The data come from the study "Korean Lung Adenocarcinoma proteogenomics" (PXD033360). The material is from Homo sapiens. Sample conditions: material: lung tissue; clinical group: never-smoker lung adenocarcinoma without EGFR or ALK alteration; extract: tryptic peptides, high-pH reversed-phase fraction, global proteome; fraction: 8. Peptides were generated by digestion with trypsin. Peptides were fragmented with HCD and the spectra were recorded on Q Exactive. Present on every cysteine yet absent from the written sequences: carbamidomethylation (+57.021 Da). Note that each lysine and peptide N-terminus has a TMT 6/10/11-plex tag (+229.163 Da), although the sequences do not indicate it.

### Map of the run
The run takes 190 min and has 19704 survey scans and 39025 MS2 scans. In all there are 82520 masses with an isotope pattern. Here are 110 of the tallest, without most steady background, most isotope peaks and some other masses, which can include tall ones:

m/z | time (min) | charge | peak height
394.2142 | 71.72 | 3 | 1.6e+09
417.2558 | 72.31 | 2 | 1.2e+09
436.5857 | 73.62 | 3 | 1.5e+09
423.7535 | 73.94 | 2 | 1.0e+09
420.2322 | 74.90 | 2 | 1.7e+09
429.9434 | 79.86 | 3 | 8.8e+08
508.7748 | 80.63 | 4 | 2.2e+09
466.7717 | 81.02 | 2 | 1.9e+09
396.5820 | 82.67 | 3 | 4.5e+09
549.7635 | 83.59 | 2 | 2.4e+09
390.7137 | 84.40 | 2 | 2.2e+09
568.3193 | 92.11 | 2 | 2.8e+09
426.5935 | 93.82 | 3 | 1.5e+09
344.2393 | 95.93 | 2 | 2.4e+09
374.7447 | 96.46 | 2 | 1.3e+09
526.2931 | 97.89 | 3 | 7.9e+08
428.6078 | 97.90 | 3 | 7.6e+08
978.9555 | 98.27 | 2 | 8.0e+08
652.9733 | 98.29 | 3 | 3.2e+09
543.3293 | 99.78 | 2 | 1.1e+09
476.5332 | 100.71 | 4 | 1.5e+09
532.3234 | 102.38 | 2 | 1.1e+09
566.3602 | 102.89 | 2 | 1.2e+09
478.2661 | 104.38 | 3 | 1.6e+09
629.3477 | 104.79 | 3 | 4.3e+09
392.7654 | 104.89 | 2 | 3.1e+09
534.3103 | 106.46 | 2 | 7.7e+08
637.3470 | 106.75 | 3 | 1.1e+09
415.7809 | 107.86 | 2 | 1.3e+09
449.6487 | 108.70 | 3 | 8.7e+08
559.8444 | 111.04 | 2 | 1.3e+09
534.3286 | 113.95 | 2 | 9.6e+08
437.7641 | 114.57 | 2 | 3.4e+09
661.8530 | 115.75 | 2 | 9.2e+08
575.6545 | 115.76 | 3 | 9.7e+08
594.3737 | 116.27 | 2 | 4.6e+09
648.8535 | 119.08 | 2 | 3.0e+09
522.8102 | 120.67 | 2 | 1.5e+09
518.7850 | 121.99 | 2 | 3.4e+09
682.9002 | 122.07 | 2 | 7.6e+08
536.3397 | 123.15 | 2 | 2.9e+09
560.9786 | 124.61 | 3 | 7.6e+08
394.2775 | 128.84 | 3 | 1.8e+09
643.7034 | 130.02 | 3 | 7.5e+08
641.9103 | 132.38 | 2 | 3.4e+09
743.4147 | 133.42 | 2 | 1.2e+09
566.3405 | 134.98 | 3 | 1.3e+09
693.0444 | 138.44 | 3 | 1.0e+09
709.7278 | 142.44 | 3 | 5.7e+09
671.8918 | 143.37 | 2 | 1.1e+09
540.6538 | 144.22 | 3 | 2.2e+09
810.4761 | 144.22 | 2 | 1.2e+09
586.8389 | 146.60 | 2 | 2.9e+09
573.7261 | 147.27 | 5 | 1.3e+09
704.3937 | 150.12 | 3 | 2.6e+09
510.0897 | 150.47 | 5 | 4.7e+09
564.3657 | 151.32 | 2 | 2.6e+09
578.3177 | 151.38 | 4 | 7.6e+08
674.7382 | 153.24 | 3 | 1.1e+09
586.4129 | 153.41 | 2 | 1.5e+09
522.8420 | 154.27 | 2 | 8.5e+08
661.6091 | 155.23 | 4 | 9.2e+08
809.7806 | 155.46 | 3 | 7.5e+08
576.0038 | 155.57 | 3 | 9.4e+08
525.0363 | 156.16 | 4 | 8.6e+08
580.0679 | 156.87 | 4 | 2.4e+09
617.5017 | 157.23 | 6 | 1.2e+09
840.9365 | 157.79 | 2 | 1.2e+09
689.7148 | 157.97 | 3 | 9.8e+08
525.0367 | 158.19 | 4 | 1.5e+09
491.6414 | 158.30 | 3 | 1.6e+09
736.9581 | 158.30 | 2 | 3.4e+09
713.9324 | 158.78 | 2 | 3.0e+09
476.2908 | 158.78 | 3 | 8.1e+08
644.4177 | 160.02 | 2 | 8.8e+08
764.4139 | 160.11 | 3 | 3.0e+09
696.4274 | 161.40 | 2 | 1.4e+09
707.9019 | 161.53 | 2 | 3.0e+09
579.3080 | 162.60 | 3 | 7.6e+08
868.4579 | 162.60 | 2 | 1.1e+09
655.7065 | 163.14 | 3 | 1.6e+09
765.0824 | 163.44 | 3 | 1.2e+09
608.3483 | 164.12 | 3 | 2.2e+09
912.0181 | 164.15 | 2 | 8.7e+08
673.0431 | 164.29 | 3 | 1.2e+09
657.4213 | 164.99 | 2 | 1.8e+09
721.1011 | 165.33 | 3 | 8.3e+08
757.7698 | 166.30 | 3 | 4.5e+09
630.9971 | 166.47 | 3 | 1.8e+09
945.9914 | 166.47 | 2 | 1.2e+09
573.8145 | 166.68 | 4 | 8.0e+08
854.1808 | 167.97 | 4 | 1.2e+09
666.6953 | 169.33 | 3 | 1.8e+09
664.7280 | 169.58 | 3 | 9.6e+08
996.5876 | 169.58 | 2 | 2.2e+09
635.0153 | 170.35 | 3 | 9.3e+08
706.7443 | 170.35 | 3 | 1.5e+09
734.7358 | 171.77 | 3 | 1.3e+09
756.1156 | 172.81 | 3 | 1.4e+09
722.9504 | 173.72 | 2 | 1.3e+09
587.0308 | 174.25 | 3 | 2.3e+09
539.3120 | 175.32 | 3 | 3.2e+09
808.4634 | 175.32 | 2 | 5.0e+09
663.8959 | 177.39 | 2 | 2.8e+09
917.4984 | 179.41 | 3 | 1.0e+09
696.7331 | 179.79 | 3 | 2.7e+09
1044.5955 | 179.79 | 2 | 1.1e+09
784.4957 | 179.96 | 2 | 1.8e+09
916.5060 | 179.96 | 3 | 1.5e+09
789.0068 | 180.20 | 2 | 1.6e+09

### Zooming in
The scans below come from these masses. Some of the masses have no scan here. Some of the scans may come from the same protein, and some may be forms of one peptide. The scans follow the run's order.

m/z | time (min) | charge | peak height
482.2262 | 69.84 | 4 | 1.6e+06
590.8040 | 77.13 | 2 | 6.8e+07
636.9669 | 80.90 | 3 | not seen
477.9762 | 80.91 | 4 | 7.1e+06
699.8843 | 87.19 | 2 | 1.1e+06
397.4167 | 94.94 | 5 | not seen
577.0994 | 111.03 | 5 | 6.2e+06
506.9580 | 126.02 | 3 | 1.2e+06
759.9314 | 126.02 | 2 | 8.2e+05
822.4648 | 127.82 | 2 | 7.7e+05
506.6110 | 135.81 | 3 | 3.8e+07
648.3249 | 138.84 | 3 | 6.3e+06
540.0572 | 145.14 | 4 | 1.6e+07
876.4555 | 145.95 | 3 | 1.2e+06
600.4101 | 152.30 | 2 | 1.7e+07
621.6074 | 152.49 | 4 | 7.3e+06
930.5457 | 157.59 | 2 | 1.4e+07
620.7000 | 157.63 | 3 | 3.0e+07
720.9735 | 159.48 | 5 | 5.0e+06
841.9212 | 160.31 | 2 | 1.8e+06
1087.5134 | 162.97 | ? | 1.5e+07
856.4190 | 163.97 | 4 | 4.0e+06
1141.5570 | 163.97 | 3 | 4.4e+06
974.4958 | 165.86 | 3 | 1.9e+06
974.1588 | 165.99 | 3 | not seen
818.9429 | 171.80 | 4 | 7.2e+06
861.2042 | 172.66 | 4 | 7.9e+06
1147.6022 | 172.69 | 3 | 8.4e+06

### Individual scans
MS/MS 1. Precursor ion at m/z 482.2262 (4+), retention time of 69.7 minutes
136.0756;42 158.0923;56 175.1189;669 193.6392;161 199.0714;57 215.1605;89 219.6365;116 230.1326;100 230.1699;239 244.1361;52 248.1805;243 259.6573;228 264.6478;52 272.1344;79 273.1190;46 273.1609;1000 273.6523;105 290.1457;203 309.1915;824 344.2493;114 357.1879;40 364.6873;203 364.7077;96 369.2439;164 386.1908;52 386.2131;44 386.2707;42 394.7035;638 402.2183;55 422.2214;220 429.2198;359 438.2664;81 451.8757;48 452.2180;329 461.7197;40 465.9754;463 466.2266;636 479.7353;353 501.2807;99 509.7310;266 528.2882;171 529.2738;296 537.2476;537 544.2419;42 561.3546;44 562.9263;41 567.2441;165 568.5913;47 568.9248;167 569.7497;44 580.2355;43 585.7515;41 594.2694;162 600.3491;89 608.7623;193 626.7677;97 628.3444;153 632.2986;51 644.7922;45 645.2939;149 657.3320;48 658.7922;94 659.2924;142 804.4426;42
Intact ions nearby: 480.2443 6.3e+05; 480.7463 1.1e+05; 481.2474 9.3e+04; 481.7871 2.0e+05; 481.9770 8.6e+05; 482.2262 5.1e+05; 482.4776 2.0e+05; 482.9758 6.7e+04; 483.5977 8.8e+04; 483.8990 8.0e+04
Rank 1: RCVM[+15.9949]DDDNEVRDR with an M+1 precursor
ID confidence: confident, 99%
Protein: Coatomer subunit gamma-1 (COPG1, Q9Y678)
Fragment matches: 273.1609: y_4++ | 175.1189: y_1 | 394.7035: y_6++ | 466.2266: parent-CH4SO++++ iso1 | 465.9754: parent-CH4SO++++ | 429.2198: y_3-NH3 | 452.2180: y_7++ | 529.2738: b_2-NH3 | 509.7310: y_8++ | 230.1699: whole tag | 290.1457: y_2 | 528.2882: b_2-H2O | 567.2441: y_9++ | 193.6392: b_1++ | 628.3444: b_3-NH3 | 273.6523: b_2++ | 272.1344: y_2-H2O | 158.0923: y_1-NH3 | 386.1908: y_6-NH3++ | 264.6478: b_2-H2O++ | 657.3320: y_5-NH3 | 273.1190: y_2-NH3 | 386.2707: b_1

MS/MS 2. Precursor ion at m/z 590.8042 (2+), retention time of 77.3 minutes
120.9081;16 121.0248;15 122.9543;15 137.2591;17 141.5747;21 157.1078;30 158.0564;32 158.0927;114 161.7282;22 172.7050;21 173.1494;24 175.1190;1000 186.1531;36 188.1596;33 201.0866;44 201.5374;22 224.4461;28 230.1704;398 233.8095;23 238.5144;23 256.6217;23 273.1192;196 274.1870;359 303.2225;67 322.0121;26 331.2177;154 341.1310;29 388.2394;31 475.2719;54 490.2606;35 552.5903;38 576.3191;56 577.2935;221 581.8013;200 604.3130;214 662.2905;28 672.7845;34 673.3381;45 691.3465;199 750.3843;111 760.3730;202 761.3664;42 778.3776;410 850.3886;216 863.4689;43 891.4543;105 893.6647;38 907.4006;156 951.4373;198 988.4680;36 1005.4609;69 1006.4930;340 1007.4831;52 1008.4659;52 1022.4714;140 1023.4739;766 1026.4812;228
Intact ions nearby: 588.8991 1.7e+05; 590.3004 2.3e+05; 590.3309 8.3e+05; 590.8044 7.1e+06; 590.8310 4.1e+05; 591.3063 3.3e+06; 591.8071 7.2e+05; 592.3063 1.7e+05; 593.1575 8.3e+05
Rank 1: TGSESSIDR
ID confidence: confident, 99%
Protein: Coatomer subunit gamma-1 (COPG1, Q9Y678)
Fragment matches: 175.1190: y_1 | 778.3776: b_6 | 230.1704: whole tag | 1006.4930: b_8 | 577.2935: y_5 | 850.3886: y_8 | 604.3130: b_4 | 760.3730: b_6-H2O | 581.8013: parent-H2O++ | 691.3465: b_5 | 273.1192: y_2-NH3 | 331.2177: b_1 | 158.0927: y_1-NH3 | 750.3843: a_6 | 891.4543: b_7 | 303.2225: a_1 | 576.3191: a_4 | 475.2719: b_3 | 673.3381: b_5-H2O | 863.4689: a_7 | 490.2606: y_4 | 388.2394: b_2 | 157.1078: y_1-H2O

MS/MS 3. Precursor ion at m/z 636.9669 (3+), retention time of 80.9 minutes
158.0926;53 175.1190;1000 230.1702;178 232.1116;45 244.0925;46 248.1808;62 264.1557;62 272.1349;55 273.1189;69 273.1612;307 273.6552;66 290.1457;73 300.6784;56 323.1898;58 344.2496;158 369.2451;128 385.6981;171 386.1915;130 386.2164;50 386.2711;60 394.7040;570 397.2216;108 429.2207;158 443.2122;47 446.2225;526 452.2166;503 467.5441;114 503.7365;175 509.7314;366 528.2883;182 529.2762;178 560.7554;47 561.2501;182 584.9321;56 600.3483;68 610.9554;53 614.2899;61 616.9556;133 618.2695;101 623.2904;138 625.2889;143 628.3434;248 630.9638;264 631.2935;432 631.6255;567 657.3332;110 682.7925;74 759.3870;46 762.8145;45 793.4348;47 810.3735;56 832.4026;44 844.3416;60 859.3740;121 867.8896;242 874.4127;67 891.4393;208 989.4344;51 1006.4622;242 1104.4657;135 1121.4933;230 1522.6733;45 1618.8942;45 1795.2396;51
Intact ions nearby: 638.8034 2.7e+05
Rank 1: RCVMDDDNEVRDR
ID confidence: confident, 99%
Protein: Coatomer subunit gamma-1 (COPG1, Q9Y678)
Fragment matches: 175.1190: y_1 | 394.7040: y_6++ | 631.6255: parent-NH3+++ iso1 | 446.2225: b_5++ | 452.2166: y_7++ | 631.2935: parent-NH3+++ | 509.7314: y_8++ | 273.1612: y_4++ | 630.9638: parent-H2O+++ | 628.3434: b_3-NH3 | 1006.4622: b_6 | 867.8896: b_12++ | 1121.4933: b_7 | 891.4393: b_5 | 561.2501: b_7++ | 528.2883: b_2-H2O | 529.2762: b_2-NH3 | 230.1702: whole tag | 503.7365: b_6++ | 385.6981: y_6-H2O++ | 429.2207: y_3-NH3 | 1104.4657: b_7-NH3 | 386.1915: y_6-NH3++ | 859.3740: b_12-NH3++ | 657.3332: y_5-NH3 | 618.2695: b_8++ | 682.7925: b_9++ | 290.1457: y_2 | 273.1189: y_2-NH3 | 874.4127: b_5-NH3 | 273.6552: b_2++ | 264.1557: y_4-H2O++ | 386.2711: b_1 | 323.1898: b_3++ | 810.3735: b_11++ | 272.1349: y_2-H2O | 158.0926: y_1-NH3 | 989.4344: b_6-NH3 | 443.2122: y_7-H2O++ | 244.0925: internal NE | 759.3870: b_4-NH3

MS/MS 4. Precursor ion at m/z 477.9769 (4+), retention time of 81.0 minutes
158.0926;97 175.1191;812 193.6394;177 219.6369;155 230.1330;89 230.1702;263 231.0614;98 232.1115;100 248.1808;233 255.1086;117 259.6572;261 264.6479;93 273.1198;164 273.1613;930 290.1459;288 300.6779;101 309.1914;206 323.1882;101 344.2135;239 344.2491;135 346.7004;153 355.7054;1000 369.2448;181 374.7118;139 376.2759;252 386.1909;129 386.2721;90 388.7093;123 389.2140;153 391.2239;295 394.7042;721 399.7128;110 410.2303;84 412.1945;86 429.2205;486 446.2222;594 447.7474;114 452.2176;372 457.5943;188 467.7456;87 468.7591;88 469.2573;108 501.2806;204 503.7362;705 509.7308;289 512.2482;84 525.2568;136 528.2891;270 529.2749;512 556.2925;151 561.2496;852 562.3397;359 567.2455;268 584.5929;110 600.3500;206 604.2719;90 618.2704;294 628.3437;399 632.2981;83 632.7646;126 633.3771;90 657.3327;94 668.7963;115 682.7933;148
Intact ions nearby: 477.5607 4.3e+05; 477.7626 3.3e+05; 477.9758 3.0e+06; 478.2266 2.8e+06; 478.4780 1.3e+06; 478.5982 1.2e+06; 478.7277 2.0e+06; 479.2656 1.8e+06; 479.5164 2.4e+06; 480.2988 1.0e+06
Same neutral mass as scan 3, in a different charge state and at about the same time. The peaks in common include that scan's b_8++, b_9++, y_1, y_2, y_4++, y_6++, y_7++ and y_8++.
Rank 1: RCVMDDDNEVRDR
ID confidence: confident, 99%
Protein: Coatomer subunit gamma-1 (COPG1, Q9Y678)
Fragment matches: 273.1613: y_4++ | 561.2496: b_7++ | 175.1191: y_1 | 394.7042: y_6++ | 503.7362: b_6++ | 446.2222: b_5++ | 529.2749: b_2-NH3 | 429.2205: y_3-NH3 | 628.3437: b_3-NH3 | 452.2176: y_7++ | 618.2704: b_8++ | 509.7308: y_8++ | 290.1459: y_2 | 528.2891: b_2-H2O | 567.2455: y_9++ | 230.1702: whole tag | 193.6394: b_1++ | 273.1198: y_2-NH3 | 682.7933: b_9++ | 386.1909: y_6-NH3++ | 632.7646: y_10++ | 388.7093: b_4++ | 323.1882: b_3++ | 231.0614: internal DD | 158.0926: y_1-NH3 | 657.3327: y_5-NH3 | 264.6479: b_2-H2O++ | 386.2721: b_1

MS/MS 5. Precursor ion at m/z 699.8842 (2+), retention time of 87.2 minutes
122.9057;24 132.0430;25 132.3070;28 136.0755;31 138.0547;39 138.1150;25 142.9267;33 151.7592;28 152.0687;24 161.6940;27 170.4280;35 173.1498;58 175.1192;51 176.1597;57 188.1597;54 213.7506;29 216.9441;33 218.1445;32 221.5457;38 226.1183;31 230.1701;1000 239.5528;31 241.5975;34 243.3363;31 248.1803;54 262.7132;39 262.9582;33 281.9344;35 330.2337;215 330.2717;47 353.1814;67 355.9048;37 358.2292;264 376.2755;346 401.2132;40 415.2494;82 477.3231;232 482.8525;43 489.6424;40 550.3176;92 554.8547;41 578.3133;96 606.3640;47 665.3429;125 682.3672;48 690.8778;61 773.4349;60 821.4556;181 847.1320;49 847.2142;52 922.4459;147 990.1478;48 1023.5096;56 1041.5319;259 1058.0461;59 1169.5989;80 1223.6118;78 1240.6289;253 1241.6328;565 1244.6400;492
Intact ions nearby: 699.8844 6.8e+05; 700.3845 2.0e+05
Rank 1: QGYSQETK
ID confidence: confident, 99%
Protein: Protein prenyltransferase alpha subunit repeat-containing protein 1 (PTAR1, Q7Z6K3)
Fragment matches: 230.1701: whole tag | 376.2755: y_1 | 358.2292: b_1 | 1041.5319: y_7 | 477.3231: y_2 | 330.2337: a_1 | 821.4556: y_5 | 922.4459: b_6 | 665.3429: b_4 | 578.3133: b_3 | 550.3176: a_3 | 415.2494: b_2 | 690.8778: parent-H2O++ | 606.3640: y_3 | 136.0755: imm Y

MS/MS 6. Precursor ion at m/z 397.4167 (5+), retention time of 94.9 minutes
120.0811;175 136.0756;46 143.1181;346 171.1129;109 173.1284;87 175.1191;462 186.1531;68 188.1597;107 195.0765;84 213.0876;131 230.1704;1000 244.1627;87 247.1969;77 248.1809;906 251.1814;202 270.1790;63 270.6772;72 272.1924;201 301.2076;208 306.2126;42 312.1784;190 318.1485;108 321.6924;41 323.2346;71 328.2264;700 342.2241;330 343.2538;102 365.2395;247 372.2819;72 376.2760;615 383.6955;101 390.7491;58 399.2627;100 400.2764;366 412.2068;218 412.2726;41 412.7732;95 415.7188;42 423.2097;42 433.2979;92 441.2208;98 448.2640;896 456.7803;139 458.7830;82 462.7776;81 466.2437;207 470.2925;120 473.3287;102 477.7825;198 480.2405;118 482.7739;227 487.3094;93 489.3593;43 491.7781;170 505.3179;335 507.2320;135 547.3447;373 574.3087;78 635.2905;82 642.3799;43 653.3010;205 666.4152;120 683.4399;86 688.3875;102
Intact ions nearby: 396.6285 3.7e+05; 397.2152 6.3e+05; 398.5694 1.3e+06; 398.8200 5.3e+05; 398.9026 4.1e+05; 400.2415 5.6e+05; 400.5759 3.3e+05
Rank 1: RTPVPDSLGLEM[+15.9949]EHR with an M+1 precursor
ID confidence: probable, 90%
Protein: Protein prenyltransferase alpha subunit repeat-containing protein 1 (PTAR1, Q7Z6K3)
Fragment matches: 230.1704: whole tag | 448.2640: b_6++ | 175.1191: y_1 | 342.2241: b_4++ | 482.7739: b_7-H2O++ | 653.3010: y_5-CH4SO | 312.1784: y_2 | 491.7781: b_7++ | 470.2925: b_2-NH3 | 666.4152: b_4-NH3 | 441.2208: y_3 | 244.1627: b_2++ | 683.4399: b_4 | 390.7491: b_5++ | 423.2097: y_3-H2O

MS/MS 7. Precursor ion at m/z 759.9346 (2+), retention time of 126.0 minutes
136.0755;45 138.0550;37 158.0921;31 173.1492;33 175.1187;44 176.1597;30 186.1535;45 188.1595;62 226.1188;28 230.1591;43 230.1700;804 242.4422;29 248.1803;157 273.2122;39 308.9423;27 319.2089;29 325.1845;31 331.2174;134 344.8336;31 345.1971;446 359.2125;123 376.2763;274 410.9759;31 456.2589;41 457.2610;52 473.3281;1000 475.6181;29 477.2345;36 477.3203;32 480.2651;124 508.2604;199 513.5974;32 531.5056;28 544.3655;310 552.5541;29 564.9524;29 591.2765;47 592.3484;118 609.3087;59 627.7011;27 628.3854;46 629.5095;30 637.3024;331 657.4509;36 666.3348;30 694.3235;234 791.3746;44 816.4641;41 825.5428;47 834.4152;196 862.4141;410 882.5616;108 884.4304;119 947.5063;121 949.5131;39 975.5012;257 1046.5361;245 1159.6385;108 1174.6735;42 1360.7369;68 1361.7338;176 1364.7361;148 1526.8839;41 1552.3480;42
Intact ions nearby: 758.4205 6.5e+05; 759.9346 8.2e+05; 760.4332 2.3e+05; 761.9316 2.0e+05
Rank 1: DYEGPAIAPK
ID confidence: confident, 99%
Protein: Kinesin-like protein KIF3B (KIF3B, O15066)
Fragment matches: 473.3281: y_2 | 230.1700: whole tag | 345.1971: b_1 | 862.4141: b_6 | 637.3024: b_3 | 544.3655: y_3 | 376.2763: y_1 | 975.5012: b_7 | 1046.5361: b_8 | 694.3235: b_4 | 508.2604: b_2 | 834.4152: a_6 | 480.2651: a_2 | 947.5063: a_7 | 882.5616: y_7 | 609.3087: a_3 | 825.5428: y_6 | 136.0755: imm Y | 791.3746: b_5 | 1174.6735: y_9 | 657.4509: y_4 | 226.1188: internal GPA

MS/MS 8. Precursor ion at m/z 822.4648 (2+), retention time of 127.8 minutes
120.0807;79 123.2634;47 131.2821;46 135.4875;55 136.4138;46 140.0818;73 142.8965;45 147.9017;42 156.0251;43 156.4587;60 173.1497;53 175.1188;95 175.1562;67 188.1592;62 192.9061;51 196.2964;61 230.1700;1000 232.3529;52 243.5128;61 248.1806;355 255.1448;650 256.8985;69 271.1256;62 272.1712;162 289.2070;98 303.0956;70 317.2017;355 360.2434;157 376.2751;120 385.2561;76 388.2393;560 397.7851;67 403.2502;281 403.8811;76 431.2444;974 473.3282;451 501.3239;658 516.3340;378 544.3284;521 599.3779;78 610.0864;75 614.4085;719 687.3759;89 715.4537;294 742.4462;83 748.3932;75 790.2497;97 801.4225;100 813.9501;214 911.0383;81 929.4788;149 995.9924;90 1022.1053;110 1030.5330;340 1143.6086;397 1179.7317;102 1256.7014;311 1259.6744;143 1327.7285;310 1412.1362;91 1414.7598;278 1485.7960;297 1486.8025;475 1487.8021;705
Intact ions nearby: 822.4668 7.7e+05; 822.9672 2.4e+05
Rank 1: SALLTQNGTGSLPR
ID confidence: confident, 99%
Protein: Pleckstrin homology-like domain family B member 1 (PHLDB1, Q86UU1)
Fragment matches: 230.1700: whole tag | 614.4085: b_4 | 501.3239: b_3 | 255.1448: y_2-NH3 | 388.2393: b_2 | 473.3282: a_3 | 1143.6086: y_11 | 317.2017: b_1 | 1030.5330: y_10 | 1256.7014: y_12 | 1327.7285: y_13 | 715.4537: b_5 | 813.9501: parent-NH3++ | 272.1712: y_2 | 360.2434: a_2 | 929.4788: y_9 | 1259.6744: b_11 | 801.4225: y_8 | 289.2070: a_1 | 175.1188: y_1 | 687.3759: y_7 | 385.2561: y_3

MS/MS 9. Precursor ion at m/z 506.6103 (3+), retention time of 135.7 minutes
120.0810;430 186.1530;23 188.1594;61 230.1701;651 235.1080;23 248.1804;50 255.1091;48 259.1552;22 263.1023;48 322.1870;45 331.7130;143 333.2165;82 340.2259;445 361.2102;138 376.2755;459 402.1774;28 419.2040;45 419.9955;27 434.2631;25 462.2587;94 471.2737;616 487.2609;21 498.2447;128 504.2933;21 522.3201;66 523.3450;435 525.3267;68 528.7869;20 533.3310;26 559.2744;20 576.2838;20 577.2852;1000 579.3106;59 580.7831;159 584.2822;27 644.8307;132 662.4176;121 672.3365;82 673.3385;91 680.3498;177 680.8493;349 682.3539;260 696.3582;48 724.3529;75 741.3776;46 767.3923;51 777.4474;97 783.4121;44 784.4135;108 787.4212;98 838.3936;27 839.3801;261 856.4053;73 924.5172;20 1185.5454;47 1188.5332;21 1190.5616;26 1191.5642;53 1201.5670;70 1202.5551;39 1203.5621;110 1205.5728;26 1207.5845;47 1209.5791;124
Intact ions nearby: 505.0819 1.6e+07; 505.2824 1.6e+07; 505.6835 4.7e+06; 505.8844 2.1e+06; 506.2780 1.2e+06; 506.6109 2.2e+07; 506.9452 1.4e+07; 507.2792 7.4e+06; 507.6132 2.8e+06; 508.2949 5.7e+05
Rank 1: MTDFDRFK
ID confidence: confident, 99%
Protein: Large ribosomal subunit protein eL14 (RPL14, P50914)
Fragment matches: 577.2852: b_3 | 230.1701: whole tag | 471.2737: y_5++ | 376.2755: y_1 | 340.2259: y_3++ | 523.3450: y_2 | 120.0810: imm F | 839.3801: b_5 | 331.7130: y_3-NH3++ | 361.2102: b_1 | 498.2447: b_6++ | 662.4176: y_3-NH3 | 777.4474: y_4-NH3 | 462.2587: b_2 | 333.2165: a_1 | 724.3529: b_4 | 579.3106: y_7++ | 696.3582: a_4 | 263.1023: internal DF | 419.2040: internal FDR | 434.2631: a_2 | 235.1080: internal DF-CO | 559.2744: b_3-H2O | 924.5172: y_5-NH3 | 528.7869: y_6++

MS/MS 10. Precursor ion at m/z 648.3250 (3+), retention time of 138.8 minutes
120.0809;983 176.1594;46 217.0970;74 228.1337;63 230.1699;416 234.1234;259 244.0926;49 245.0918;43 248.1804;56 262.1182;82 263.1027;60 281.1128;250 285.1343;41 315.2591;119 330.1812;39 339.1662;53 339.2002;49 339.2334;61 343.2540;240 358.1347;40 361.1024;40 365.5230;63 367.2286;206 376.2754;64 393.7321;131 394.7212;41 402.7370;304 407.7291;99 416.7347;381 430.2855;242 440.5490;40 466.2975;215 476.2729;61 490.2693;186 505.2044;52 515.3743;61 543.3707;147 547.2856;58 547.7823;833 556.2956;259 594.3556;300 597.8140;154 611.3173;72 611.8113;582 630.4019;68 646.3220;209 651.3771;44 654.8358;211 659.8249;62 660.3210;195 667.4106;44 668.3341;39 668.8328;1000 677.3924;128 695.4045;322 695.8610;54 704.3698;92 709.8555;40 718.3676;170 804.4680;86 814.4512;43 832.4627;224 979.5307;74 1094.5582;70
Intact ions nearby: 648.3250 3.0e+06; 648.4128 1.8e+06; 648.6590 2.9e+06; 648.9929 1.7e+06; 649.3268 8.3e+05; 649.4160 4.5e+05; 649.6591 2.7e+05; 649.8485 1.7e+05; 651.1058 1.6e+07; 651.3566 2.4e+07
Rank 1: HVQTHFDQNVLNFD
ID confidence: confident, 99%
Protein: Tax1-binding protein 1 (TAX1BP1, Q86VP1)
Fragment matches: 668.8328: b_9++ | 120.0809: imm F | 547.7823: b_7++ | 611.8113: b_8++ | 230.1699: whole tag | 416.7347: b_5++ | 695.4045: b_4 | 594.3556: b_3 | 234.1234: internal NF-CO | 281.1128: y_2 | 832.4627: b_5 | 466.2975: b_2 | 367.2286: b_1 | 660.3210: b_9-NH3++ | 490.2693: b_6++ | 718.3676: b_10++ | 677.3924: b_4-H2O | 407.7291: b_5-H2O++ | 804.4680: a_5 | 262.1182: internal NF | 979.5307: b_6 | 1094.5582: b_7 | 228.1337: internal VQ | 659.8249: b_9-H2O++ | 339.2334: a_1 | 263.1027: y_2-H2O | 505.2044: internal FDQN | 339.2002: b_4-H2O++ | 244.0926: internal DQ | 667.4106: a_4 | 814.4512: b_5-H2O | 285.1343: internal HF | 709.8555: b_10-NH3++ | 358.1347: internal DQN

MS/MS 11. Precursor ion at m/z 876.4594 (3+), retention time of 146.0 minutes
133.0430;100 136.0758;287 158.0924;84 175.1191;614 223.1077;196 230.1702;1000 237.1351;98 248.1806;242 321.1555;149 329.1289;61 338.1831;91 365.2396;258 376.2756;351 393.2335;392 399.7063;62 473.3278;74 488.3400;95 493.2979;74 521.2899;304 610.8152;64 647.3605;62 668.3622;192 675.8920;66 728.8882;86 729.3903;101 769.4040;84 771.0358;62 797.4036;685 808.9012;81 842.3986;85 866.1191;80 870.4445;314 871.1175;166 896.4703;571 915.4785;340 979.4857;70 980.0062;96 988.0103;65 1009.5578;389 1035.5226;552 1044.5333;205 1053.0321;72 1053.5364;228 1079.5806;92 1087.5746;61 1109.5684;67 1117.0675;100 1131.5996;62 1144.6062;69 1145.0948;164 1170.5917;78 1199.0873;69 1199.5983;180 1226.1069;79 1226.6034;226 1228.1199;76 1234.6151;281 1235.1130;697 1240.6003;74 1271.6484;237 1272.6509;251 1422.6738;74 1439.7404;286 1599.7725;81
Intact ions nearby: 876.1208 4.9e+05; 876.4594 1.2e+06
Rank 1: YQFEVLCPAPRPGAASNLSYR with an M+2 precursor
ID confidence: probable, 90%
Protein: C-type lectin domain family 14 member A (CLEC14A, Q86T13)
Fragment matches: 230.1702: whole tag | 797.4036: b_4 | 175.1191: y_1 | 896.4703: b_5 | 1035.5226: y_10 | 393.2335: b_1 | 1009.5578: b_6 | 521.2899: b_2 | 136.0758: imm Y | 1439.7404: y_14-NH3 | 365.2396: a_1 | 1272.6509: y_12-NH3 iso1 | 1271.6484: y_12-NH3 | 1053.5364: y_19++ iso1 | 1226.6034: b_20++ iso1 | 1044.5333: b_17++ | 668.3622: b_3 | 321.1555: y_2-NH3 | 729.3903: y_14++ iso1 | 1117.0675: y_20++ | 133.0430: imm C(cam) | 338.1831: y_2 | 728.8882: y_14++ | 158.0924: y_1-NH3 | 769.4040: a_4 | 1599.7725: y_15-NH3 | 808.9012: y_15++ | 1226.1069: b_20++ | 493.2979: a_2 | 1053.0321: y_19++ | 329.1289: internal CPA

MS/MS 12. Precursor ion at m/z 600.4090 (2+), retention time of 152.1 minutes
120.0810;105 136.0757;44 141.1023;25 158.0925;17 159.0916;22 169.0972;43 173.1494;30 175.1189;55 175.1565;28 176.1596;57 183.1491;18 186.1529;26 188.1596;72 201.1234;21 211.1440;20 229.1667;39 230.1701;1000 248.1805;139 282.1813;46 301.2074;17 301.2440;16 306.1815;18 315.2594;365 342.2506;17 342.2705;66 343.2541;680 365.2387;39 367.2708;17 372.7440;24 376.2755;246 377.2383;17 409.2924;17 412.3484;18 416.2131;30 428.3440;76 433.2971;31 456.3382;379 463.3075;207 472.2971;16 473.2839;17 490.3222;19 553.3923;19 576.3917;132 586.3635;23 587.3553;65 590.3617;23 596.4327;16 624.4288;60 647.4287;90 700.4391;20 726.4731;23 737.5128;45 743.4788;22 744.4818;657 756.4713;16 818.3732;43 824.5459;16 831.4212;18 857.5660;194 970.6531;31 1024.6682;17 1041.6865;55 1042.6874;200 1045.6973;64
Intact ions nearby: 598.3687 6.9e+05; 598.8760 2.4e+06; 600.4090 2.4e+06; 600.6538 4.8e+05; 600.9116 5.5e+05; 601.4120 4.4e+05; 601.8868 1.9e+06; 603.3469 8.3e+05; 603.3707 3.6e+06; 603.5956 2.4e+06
Rank 1: ILPALSK
ID confidence: confident, 99%
Protein: Sodium/hydrogen exchanger 1 (SLC9A1, P19634)
Fragment matches: 230.1701: whole tag | 343.2541: b_1 | 744.4818: y_5 | 456.3382: b_2 | 315.2594: a_1 | 376.2755: y_1 | 463.3075: y_2 | 857.5660: y_6 | 576.3917: y_3 | 647.4287: y_4 | 428.3440: a_2 | 624.4288: b_4 | 282.1813: internal LPA | 737.5128: b_5 | 169.0972: internal PA | 141.1023: internal PA-CO | 372.7440: y_5++ | 726.4731: y_5-H2O | 201.1234: internal LS | 211.1440: internal LP | 553.3923: b_3 | 183.1491: internal LP-CO | 824.5459: b_6 | 596.4327: a_4

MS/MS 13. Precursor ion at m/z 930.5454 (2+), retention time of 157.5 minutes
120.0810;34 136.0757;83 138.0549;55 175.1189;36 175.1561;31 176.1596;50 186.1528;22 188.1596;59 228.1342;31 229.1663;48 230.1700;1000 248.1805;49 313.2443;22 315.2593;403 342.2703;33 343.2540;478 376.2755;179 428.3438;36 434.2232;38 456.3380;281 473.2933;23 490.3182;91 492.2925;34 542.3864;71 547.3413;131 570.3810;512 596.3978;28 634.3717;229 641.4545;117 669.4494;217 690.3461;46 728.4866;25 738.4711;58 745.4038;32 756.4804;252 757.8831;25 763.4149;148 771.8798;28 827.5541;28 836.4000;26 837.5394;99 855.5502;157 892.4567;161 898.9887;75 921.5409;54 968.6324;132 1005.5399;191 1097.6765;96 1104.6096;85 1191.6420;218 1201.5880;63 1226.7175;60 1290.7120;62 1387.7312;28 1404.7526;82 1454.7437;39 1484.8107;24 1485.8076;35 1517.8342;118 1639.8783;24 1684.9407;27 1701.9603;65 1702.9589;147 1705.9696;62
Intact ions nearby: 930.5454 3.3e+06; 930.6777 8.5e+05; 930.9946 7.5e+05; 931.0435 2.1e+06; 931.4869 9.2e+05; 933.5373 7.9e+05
Rank 1: ILNVSVIEESGNK
ID confidence: confident, 99%
Protein: Protein ITPRID2 (ITPRID2, P28290)
Fragment matches: 230.1700: whole tag | 570.3810: b_3 | 343.2540: b_1 | 315.2593: a_1 | 456.3380: b_2 | 756.4804: b_5 | 634.3717: y_4 | 1191.6420: y_9 | 669.4494: b_4 | 1005.5399: y_7 | 376.2755: y_1 | 892.4567: y_6 | 855.5502: b_6 | 763.4149: y_5 | 968.6324: b_7 | 547.3413: y_3 | 1517.8342: y_12 | 641.4545: a_4 | 837.5394: b_6-H2O | 1097.6765: b_8 | 490.3182: y_2 | 1104.6096: y_8 | 1404.7526: y_11 | 542.3864: a_3 | 1290.7120: y_10 | 1226.7175: b_9 | 738.4711: b_5-H2O | 921.5409: parent-H2O++ | 428.3438: a_2 | 1485.8076: b_12 iso1 | 745.4038: y_5-H2O | 228.1342: internal LN | 1387.7312: y_11-NH3 | 827.5541: a_6 | 728.4866: a_5 | 1484.8107: b_12 | 473.2933: y_2-NH3

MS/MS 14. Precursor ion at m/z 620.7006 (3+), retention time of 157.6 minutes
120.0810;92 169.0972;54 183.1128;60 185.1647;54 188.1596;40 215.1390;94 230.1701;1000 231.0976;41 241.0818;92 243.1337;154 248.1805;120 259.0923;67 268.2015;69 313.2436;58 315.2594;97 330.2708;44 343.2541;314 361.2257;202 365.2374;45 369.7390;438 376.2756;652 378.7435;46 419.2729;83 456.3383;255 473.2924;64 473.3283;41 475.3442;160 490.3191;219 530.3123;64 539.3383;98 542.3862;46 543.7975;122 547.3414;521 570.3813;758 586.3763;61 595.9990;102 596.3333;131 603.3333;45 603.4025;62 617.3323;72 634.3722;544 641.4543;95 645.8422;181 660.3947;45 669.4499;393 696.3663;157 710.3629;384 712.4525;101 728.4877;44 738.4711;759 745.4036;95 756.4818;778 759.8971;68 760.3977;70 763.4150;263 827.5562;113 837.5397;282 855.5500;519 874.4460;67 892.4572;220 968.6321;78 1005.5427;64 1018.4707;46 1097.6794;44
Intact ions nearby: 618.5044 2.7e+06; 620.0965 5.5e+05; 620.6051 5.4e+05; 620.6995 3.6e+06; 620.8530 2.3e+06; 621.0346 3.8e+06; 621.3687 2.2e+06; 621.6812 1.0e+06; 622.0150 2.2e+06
The same neutral mass as scan 13, in a different charge state and at about the same time. Shared peaks include scan 13's b_8, y_1, y_2, y_3, y_4, y_5, y_6 and y_7.
Rank 1: ILNVSVIEESGNK
ID confidence: confident, 99%
Protein: Protein ITPRID2 (ITPRID2, P28290)
Fragment matches: 230.1701: whole tag | 756.4818: b_5 | 738.4711: b_5-H2O | 570.3813: b_3 | 376.2756: y_1 | 634.3722: y_4 | 547.3414: y_3 | 855.5500: b_6 | 669.4499: b_4 | 343.2541: b_1 | 837.5397: b_6-H2O | 763.4150: y_5 | 456.3383: b_2 | 892.4572: y_6 | 490.3191: y_2 | 243.1337: internal IE | 543.7975: y_8-H2O++ | 827.5562: a_6 | 315.2594: a_1 | 641.4543: a_4 | 745.4036: y_5-H2O | 215.1390: internal IE-CO | 241.0818: internal EE-H2O | 968.6321: b_7 | 874.4460: y_6-H2O | 259.0923: internal EE | 1005.5427: y_7 | 473.2924: y_2-NH3 | 530.3123: y_3-NH3 | 542.3862: a_3 | 728.4877: a_5 | 1097.6794: b_8 | 231.0976: internal EE-CO

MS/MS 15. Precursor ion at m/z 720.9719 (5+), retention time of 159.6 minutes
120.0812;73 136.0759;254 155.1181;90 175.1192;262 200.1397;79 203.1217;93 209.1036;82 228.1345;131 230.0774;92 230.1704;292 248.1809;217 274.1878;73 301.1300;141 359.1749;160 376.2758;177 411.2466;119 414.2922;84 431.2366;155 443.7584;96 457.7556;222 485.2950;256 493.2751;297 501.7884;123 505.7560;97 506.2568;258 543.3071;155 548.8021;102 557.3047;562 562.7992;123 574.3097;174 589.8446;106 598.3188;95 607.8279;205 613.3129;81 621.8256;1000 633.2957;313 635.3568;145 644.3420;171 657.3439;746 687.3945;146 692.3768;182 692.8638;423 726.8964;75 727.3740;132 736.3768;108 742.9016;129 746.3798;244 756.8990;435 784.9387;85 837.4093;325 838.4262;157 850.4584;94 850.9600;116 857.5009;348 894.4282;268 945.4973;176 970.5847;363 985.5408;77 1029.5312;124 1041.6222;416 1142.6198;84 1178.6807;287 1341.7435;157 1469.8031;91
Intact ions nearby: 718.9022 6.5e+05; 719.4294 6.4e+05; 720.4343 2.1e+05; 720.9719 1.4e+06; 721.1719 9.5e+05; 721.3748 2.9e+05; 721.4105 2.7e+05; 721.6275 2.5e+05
Rank 1: RWVNEAQEAASSDNIMVQYHALGLLYHVR with an M+1 precursor
ID confidence: confident, 98%
Protein: Coatomer subunit gamma-1 (COPG1, Q9Y678)
Fragment matches: 621.8256: b_8++ | 657.3439: b_9++ | 557.3047: b_7++ | 692.8638: b_10++ | 1041.6222: y_9 | 970.5847: y_8 | 857.5009: y_7 | 837.4093: b_13++ | 493.2751: b_6++ | 230.1704: whole tag | 1178.6807: y_10 | 894.4282: b_14++ | 175.1192: y_1 | 136.0759: imm Y | 457.7556: b_5++ | 574.3097: y_4 | 359.1749: internal NIM | 1341.7435: y_11 | 687.3945: y_5 | 301.1300: internal YH | 727.3740: b_11-H2O++ | 228.1345: internal NI | 411.2466: y_3 | 850.9600: y_14++ iso1 | 736.3768: b_11++ | 589.8446: y_10++ | 850.4584: y_14++ | 230.0774: internal DN | 1469.8031: y_12 | 784.9387: y_13++ | 209.1036: internal HA | 613.3129: b_8-NH3++ | 200.1397: internal NI-CO | 985.5408: b_6 | 726.8964: y_12-NH3++ | 274.1878: y_2

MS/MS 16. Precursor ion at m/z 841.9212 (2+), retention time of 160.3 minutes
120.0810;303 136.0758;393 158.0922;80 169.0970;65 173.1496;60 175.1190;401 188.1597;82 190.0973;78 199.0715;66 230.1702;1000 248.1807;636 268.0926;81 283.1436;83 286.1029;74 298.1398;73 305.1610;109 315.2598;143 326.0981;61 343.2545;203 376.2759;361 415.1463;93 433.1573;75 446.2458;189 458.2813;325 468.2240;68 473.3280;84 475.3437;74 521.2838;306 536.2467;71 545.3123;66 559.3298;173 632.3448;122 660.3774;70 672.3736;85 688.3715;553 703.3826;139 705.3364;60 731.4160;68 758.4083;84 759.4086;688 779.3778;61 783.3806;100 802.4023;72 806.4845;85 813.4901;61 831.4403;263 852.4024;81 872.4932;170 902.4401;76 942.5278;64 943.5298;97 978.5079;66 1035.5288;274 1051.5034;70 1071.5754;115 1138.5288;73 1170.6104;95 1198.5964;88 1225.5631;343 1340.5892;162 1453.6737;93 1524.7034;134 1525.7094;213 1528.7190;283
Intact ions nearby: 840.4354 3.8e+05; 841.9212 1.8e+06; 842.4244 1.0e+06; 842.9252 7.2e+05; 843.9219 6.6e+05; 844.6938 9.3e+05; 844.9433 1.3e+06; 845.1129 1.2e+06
Rank 1: LDSSAQFGYYFR
ID confidence: confident, 99%
Protein: DNA mismatch repair protein Msh2 (MSH2, P43246)
Fragment matches: 230.1702: whole tag | 175.1190: y_1 | 136.0758: imm Y | 1225.5631: y_10 | 458.2813: b_2 | 120.0810: imm F | 1035.5288: b_8 | 831.4403: b_6 | 343.2545: b_1 | 1340.5892: y_11 | 315.2598: a_1 | 703.3826: b_5 | 632.3448: b_4 | 305.1610: y_2-NH3 | 1198.5964: b_9 | 852.4024: y_6 | 158.0922: y_1-NH3 | 1138.5288: y_9 | 1051.5034: y_8 | 468.2240: y_3-NH3 | 978.5079: b_7 | 545.3123: b_3 | 705.3364: y_5

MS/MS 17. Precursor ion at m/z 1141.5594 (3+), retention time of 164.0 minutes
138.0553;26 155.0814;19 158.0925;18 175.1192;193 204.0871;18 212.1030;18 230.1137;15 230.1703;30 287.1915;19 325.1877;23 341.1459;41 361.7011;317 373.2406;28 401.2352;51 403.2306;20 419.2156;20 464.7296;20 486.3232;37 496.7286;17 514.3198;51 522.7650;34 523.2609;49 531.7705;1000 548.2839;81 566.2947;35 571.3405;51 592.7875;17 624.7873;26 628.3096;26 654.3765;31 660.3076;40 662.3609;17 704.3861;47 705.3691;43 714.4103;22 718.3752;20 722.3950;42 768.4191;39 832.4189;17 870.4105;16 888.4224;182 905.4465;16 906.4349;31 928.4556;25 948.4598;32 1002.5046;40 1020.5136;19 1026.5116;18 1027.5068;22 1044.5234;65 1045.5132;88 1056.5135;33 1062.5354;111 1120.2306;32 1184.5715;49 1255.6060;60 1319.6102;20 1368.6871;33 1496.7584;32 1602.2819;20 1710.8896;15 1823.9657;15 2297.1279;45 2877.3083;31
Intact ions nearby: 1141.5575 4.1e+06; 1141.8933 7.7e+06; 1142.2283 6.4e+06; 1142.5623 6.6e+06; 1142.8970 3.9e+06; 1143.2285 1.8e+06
Rank 1: GNLGM[+15.9949]NCQQALQTLIQETDPGADYRIDR
ID confidence: probable, 90%
Protein: Golgi apparatus protein 1 (GLG1, Q92896)
Fragment matches: 531.7705: y_9++ | 361.7011: y_5++ | 175.1192: y_1 | 1062.5354: y_9 | 1045.5132: y_9-NH3 | 548.2839: internal DYRI | 1044.5234: y_9-H2O | 1255.6060: b_10-CH4SO | 571.3405: b_4 | 514.3198: b_3 | 401.2352: b_2 | 523.2609: y_9-NH3++ | 1184.5715: b_9-CH4SO | 704.3861: y_5-H2O | 2297.1279: b_19-CH4SO | 705.3691: y_5-NH3 | 722.3950: y_5 | 341.1459: internal DPGA | 660.3076: internal PGADYR | 768.4191: b_6-CH4SO | 486.3232: a_3 | 522.7650: y_9-H2O++ | 1368.6871: b_11-CH4SO | 1056.5135: b_8-CH4SO | 1496.7584: b_12-CH4SO | 1120.2306: parent-CH4SO+++ | 948.4598: y_8-NH3 | 654.3765: b_5-CH4SO | 230.1703: whole tag | 373.2406: a_2 | 928.4556: b_7-CH4SO | 419.2156: y_6++ | 403.2306: y_3 | 1319.6102: b_10 | 718.3752: b_5 | 155.0814: internal PG | 287.1915: b_1 | 212.1030: internal QT-H2O | 158.0925: y_1-NH3 | 832.4189: b_6 | 1710.8896: b_14-CH4SO | 230.1137: internal QT | 1823.9657: b_15-CH4SO

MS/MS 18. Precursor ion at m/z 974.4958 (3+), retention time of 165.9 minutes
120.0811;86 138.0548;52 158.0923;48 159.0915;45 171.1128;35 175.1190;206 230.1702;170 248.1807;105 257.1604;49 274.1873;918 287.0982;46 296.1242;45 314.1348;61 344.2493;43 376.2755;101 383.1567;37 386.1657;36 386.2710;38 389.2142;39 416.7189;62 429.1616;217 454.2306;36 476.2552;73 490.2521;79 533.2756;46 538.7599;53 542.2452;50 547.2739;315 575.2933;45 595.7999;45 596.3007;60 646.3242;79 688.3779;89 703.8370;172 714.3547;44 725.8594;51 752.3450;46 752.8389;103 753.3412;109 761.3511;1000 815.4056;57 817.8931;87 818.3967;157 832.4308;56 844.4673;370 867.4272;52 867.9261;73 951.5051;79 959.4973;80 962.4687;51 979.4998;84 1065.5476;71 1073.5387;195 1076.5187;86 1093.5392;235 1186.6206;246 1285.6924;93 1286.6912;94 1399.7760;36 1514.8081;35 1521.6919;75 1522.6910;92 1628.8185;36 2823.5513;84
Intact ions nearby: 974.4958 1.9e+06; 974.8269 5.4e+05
Rank 1: RNCATFNPTDDLVLNDGVLWDVR with an M+2 precursor
ID confidence: confident, 99%
Protein: DDB1- and CUL4-associated factor 1 (DCAF1, Q9Y4B6)
Fragment matches: 761.3511: b_11++ | 274.1873: y_2 | 844.4673: y_7 | 547.2739: b_7++ | 1186.6206: y_10 | 1093.5392: b_7 | 429.1616: internal PTDD | 175.1190: y_1 | 1073.5387: y_9 | 703.8370: b_10++ | 230.1702: whole tag | 818.3967: b_12++ iso1 | 753.3412: b_11-NH3++ iso1 | 752.8389: b_11-NH3++ | 1286.6912: y_11 iso1 | 1285.6924: y_11 | 1522.6910: b_11 iso1 | 688.3779: y_5 | 817.8931: b_12++ | 1076.5187: b_7-NH3 | 120.0811: imm F | 979.4998: b_6 | 959.4973: y_8 | 490.2521: b_6++ | 646.3242: b_9++ | 951.5051: a_6 | 1521.6919: b_11 | 867.9261: b_13++ iso1 | 1065.5476: a_7 | 416.7189: b_5++ | 314.1348: internal PTD | 596.3007: b_8++ iso1 | 815.4056: b_5-NH3 | 832.4308: b_5 | 538.7599: b_7-NH3++ | 867.4272: b_13++ | 962.4687: b_6-NH3 | 542.2452: internal PTDDL | 257.1604: y_2-NH3 | 158.0923: y_1-NH3 | 752.3450: b_11-H2O++ | 287.0982: internal NDG | 159.0915: imm W | 575.2933: y_4 | 595.7999: b_8++ | 296.1242: internal PTD-H2O | 714.3547: b_4-NH3 | 389.2142: y_3 | 386.2710: b_1 | 1628.8185: y_14 | 386.1657: internal NDGV

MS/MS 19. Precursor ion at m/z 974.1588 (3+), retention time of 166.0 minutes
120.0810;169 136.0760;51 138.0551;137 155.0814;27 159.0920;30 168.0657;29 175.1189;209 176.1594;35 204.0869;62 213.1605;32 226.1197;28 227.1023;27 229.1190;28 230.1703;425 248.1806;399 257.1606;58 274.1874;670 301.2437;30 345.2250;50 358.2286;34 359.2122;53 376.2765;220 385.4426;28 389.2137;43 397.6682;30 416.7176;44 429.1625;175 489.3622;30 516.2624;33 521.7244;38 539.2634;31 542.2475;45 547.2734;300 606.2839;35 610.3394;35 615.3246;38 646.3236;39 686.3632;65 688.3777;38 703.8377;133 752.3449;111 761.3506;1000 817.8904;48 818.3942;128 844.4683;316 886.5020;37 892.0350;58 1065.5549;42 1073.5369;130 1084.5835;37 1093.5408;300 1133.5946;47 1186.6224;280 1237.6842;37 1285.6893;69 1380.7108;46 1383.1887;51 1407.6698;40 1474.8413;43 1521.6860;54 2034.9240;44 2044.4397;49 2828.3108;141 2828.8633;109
Rank 1: RNCATFNPTDDLVLNDGVLWDVR with an M+1 precursor
ID confidence: confident, 99%
Protein: DDB1- and CUL4-associated factor 1 (DCAF1, Q9Y4B6)
Fragment matches: 761.3506: b_11++ | 274.1874: y_2 | 230.1703: whole tag | 844.4683: y_7 | 547.2734: b_7++ | 1093.5408: b_7 | 1186.6224: y_10 | 175.1189: y_1 | 429.1625: internal PTDD | 120.0810: imm F | 703.8377: b_10++ | 1073.5369: y_9 | 818.3942: b_12++ iso1 | 752.3449: b_11-H2O++ | 1285.6893: y_11 | 257.1606: y_2-NH3 | 1521.6860: b_11 | 817.8904: b_12++ | 542.2475: internal PTDDL | 416.7176: b_5++ | 389.2137: y_3 | 646.3236: b_9++ | 688.3777: y_5 | 213.1605: internal LV | 159.0920: imm W | 229.1190: internal DL

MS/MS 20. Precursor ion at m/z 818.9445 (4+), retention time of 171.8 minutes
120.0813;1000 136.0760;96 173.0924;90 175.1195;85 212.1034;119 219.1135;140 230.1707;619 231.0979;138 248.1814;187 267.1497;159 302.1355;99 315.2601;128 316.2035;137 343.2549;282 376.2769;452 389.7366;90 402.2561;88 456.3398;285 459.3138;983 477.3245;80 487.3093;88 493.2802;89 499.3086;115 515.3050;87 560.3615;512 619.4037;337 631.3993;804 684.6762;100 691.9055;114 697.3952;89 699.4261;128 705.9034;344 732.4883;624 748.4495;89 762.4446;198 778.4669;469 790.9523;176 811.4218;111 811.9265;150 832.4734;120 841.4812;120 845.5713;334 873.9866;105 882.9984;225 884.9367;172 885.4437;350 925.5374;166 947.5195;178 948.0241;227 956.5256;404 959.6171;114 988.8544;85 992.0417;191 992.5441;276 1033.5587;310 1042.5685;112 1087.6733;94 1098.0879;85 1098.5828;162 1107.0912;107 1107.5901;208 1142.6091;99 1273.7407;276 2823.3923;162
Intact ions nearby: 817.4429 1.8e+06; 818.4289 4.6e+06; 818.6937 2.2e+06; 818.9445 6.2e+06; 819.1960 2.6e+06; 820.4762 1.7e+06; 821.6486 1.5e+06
Rank 1: ILYLINQGEHLGTTEATEAFFAM[+15.9949]TK
ID confidence: probable, 90%
Protein: Coatomer subunit gamma-1 (COPG1, Q9Y678)
Fragment matches: 120.0813: imm F | 459.3138: y_2-H2O | 631.3993: y_4-CH4SO | 732.4883: b_4 | 230.1707: whole tag | 560.3615: y_3-CH4SO | 778.4669: y_5-CH4SO | 376.2769: y_1 | 956.5256: b_15++ | 885.4437: y_22+++ | 705.9034: b_10++ | 619.4037: b_3 | 845.5713: b_5 | 1033.5587: b_17-H2O++ | 456.3398: b_2 | 343.2549: b_1 | 992.5441: b_16++ iso1 | 1273.7407: b_9 | 948.0241: b_15-H2O++ iso1 | 882.9984: b_14-H2O++ | 1107.5901: b_18++ iso1 | 762.4446: b_11++ | 992.0417: b_16++ | 947.5195: b_15-H2O++ | 790.9523: b_12++ | 925.5374: y_6-CH4SO | 1098.5828: b_18-NH3++ | 219.1135: internal AF | 231.0979: internal TE | 315.2601: a_1 | 832.4734: b_13-H2O++ | 841.4812: b_13++ | 959.6171: b_6 | 1042.5685: b_17++ | 1107.0912: b_18++ | 302.1355: internal TEA | 1142.6091: b_19++ | 136.0760: imm Y | 1087.6733: b_7 | 173.0924: internal AT | 697.3952: b_10-NH3++ | 1098.0879: b_18-H2O++ | 477.3245: y_2

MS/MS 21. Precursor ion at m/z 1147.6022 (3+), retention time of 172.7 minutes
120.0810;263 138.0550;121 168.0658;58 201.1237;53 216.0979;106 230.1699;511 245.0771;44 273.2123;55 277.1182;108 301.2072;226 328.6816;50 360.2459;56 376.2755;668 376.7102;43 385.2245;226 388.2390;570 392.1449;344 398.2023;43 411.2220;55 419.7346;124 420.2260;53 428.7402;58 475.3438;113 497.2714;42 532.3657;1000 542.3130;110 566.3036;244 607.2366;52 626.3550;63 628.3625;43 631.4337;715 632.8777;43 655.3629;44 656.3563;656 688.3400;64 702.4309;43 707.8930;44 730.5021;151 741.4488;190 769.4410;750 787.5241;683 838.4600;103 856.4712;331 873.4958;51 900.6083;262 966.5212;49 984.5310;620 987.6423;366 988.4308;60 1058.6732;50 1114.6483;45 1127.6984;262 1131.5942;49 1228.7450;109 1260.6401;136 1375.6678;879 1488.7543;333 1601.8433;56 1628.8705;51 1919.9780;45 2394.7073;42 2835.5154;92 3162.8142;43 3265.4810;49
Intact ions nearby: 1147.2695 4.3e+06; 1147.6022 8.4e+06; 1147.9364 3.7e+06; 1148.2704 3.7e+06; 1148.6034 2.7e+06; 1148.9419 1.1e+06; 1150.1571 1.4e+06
Rank 1: ASPGNLSQFEDILFGNNDM[+15.9949]SASIGVVGVK
ID confidence: confident, 99%
Protein: DNA mismatch repair protein Msh2 (MSH2, P43246)
Fragment matches: 532.3657: y_3 | 1375.6678: b_11 | 769.4410: b_6 | 631.4337: y_4 | 787.5241: y_6 | 376.2755: y_1 | 656.3563: b_5 | 984.5310: b_8 | 388.2390: b_2 | 230.1699: whole tag | 987.6423: y_8 | 392.1449: internal FED | 1488.7543: b_12 | 856.4712: b_7 | 120.0810: imm F | 1127.6984: y_10-H2O | 900.6083: y_7 | 301.2072: b_1 | 741.4488: a_6 | 730.5021: y_5 | 1260.6401: b_10 | 475.3438: y_2 | 542.3130: b_4 | 1228.7450: y_11-CH4SO | 277.1182: internal FE | 216.0979: internal SQ | 838.4600: b_7-H2O | 360.2459: a_2 | 1601.8433: b_13 | 273.2123: a_1 | 201.1237: internal LS | 1628.8705: y_15-CH4SO | 1058.6732: y_9 | 966.5212: b_8-H2O | 1131.5942: b_9 | 1919.9780: b_16 | 245.0771: internal ED | 628.3625: a_5

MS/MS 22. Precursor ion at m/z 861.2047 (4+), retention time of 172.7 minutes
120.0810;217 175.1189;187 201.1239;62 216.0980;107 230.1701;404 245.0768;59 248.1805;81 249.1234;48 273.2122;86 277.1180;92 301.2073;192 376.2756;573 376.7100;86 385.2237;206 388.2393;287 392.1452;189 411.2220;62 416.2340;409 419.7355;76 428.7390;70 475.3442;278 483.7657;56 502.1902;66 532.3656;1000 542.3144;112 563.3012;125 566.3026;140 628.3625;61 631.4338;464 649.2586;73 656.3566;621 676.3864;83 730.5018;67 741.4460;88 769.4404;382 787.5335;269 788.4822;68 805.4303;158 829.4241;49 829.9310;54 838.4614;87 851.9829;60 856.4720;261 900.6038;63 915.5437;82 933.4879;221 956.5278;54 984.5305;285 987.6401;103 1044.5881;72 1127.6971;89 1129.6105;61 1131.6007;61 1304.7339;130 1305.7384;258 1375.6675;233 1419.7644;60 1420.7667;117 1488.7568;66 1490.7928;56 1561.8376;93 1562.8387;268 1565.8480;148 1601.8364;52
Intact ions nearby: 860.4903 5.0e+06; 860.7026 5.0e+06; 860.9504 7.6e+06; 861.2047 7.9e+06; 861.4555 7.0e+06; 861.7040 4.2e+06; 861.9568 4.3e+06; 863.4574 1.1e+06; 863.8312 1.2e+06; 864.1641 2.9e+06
Rank 1: ASPGNLSQFEDILFGNNDM[+15.9949]SASIGVVGVK with an M+1 precursor
ID confidence: probable, 85%
Other candidates: anything else, unlikely, 15%
Protein: DNA mismatch repair protein Msh2 (MSH2, P43246)
Fragment matches: 532.3656: y_3 | 656.3566: b_5 | 376.2756: y_1 | 631.4338: y_4 | 230.1701: whole tag | 769.4404: b_6 | 388.2393: b_2 | 984.5305: b_8 | 475.3442: y_2 | 856.4720: b_7 | 1375.6675: b_11 | 120.0810: imm F | 301.2073: b_1 | 392.1452: internal FED | 542.3144: b_4 | 216.0980: internal SQ | 987.6401: y_8 | 277.1180: internal FE | 1127.6971: y_10-H2O | 741.4460: a_6 | 838.4614: b_7-H2O | 273.2122: a_1 | 730.5018: y_5 | 1488.7568: b_12 | 900.6038: y_7 | 201.1239: internal LS | 1131.6007: b_9 | 628.3625: a_5 | 245.0768: internal ED | 1601.8364: b_13 | 249.1234: internal FE-CO

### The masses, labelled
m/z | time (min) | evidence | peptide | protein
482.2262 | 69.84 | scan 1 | RCVM[+15.9949]DDDNEVRDR with an M+1 precursor | COPG1
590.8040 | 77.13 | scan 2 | TGSESSIDR | COPG1
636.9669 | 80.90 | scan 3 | RCVMDDDNEVRDR | COPG1
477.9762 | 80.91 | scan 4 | RCVMDDDNEVRDR | COPG1
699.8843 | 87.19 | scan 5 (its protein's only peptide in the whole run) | QGYSQETK | PTAR1 (rests on one peptide)
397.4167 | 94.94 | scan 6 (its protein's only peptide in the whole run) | RTPVPDSLGLEM[+15.9949]EHR with an M+1 precursor | PTAR1 (rests on one peptide)
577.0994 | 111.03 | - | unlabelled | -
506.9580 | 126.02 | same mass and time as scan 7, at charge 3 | DYEGPAIAPK | KIF3B
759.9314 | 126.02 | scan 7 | DYEGPAIAPK | KIF3B
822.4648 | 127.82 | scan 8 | SALLTQNGTGSLPR | PHLDB1
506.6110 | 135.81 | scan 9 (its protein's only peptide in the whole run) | MTDFDRFK | RPL14 (rests on one peptide)
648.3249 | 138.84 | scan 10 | HVQTHFDQNVLNFD | TAX1BP1
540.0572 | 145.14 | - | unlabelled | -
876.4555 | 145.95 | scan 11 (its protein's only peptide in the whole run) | YQFEVLCPAPRPGAASNLSYR with an M+2 precursor | CLEC14A (rests on one peptide)
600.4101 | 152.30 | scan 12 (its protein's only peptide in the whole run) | ILPALSK | SLC9A1 (rests on one peptide)
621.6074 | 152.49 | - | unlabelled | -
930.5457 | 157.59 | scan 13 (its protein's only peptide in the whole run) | ILNVSVIEESGNK | ITPRID2 (rests on one peptide)
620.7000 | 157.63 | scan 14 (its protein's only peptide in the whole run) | ILNVSVIEESGNK | ITPRID2 (rests on one peptide)
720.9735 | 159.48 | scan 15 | RWVNEAQEAASSDNIMVQYHALGLLYHVR with an M+1 precursor | COPG1
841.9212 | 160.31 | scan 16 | LDSSAQFGYYFR | MSH2
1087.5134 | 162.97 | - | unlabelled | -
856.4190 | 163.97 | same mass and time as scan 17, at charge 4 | GNLGM[+15.9949]NCQQALQTLIQETDPGADYRIDR | GLG1
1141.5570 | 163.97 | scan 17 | GNLGM[+15.9949]NCQQALQTLIQETDPGADYRIDR | GLG1
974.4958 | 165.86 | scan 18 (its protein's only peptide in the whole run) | RNCATFNPTDDLVLNDGVLWDVR with an M+2 precursor | DCAF1 (rests on one peptide)
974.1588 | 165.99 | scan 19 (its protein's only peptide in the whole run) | RNCATFNPTDDLVLNDGVLWDVR with an M+1 precursor | DCAF1 (rests on one peptide)
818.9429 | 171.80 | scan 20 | ILYLINQGEHLGTTEATEAFFAM[+15.9949]TK | COPG1
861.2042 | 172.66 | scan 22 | ASPGNLSQFEDILFGNNDM[+15.9949]SASIGVVGVK with an M+1 precursor | MSH2
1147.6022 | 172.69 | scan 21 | ASPGNLSQFEDILFGNNDM[+15.9949]SASIGVVGVK | MSH2

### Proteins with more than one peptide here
- Scans 1, 2, 3, 4, 15 and 20: 4 peptides of Coatomer subunit gamma-1 (COPG1, Q9Y678). These scans cover residues 51-75, 176-204, 351-359 and 515-527 of its 874 residues.
- Scans 5 and 6: 2 peptides of Protein prenyltransferase alpha subunit repeat-containing protein 1 (PTAR1, Q7Z6K3). These scans cover residues 347-354 and 358-372 of its 402 residues.
- Scans 16, 21 and 22: 2 peptides of DNA mismatch repair protein Msh2 (MSH2, P43246). These scans cover residues 123-151 and 513-524 of its 934 residues.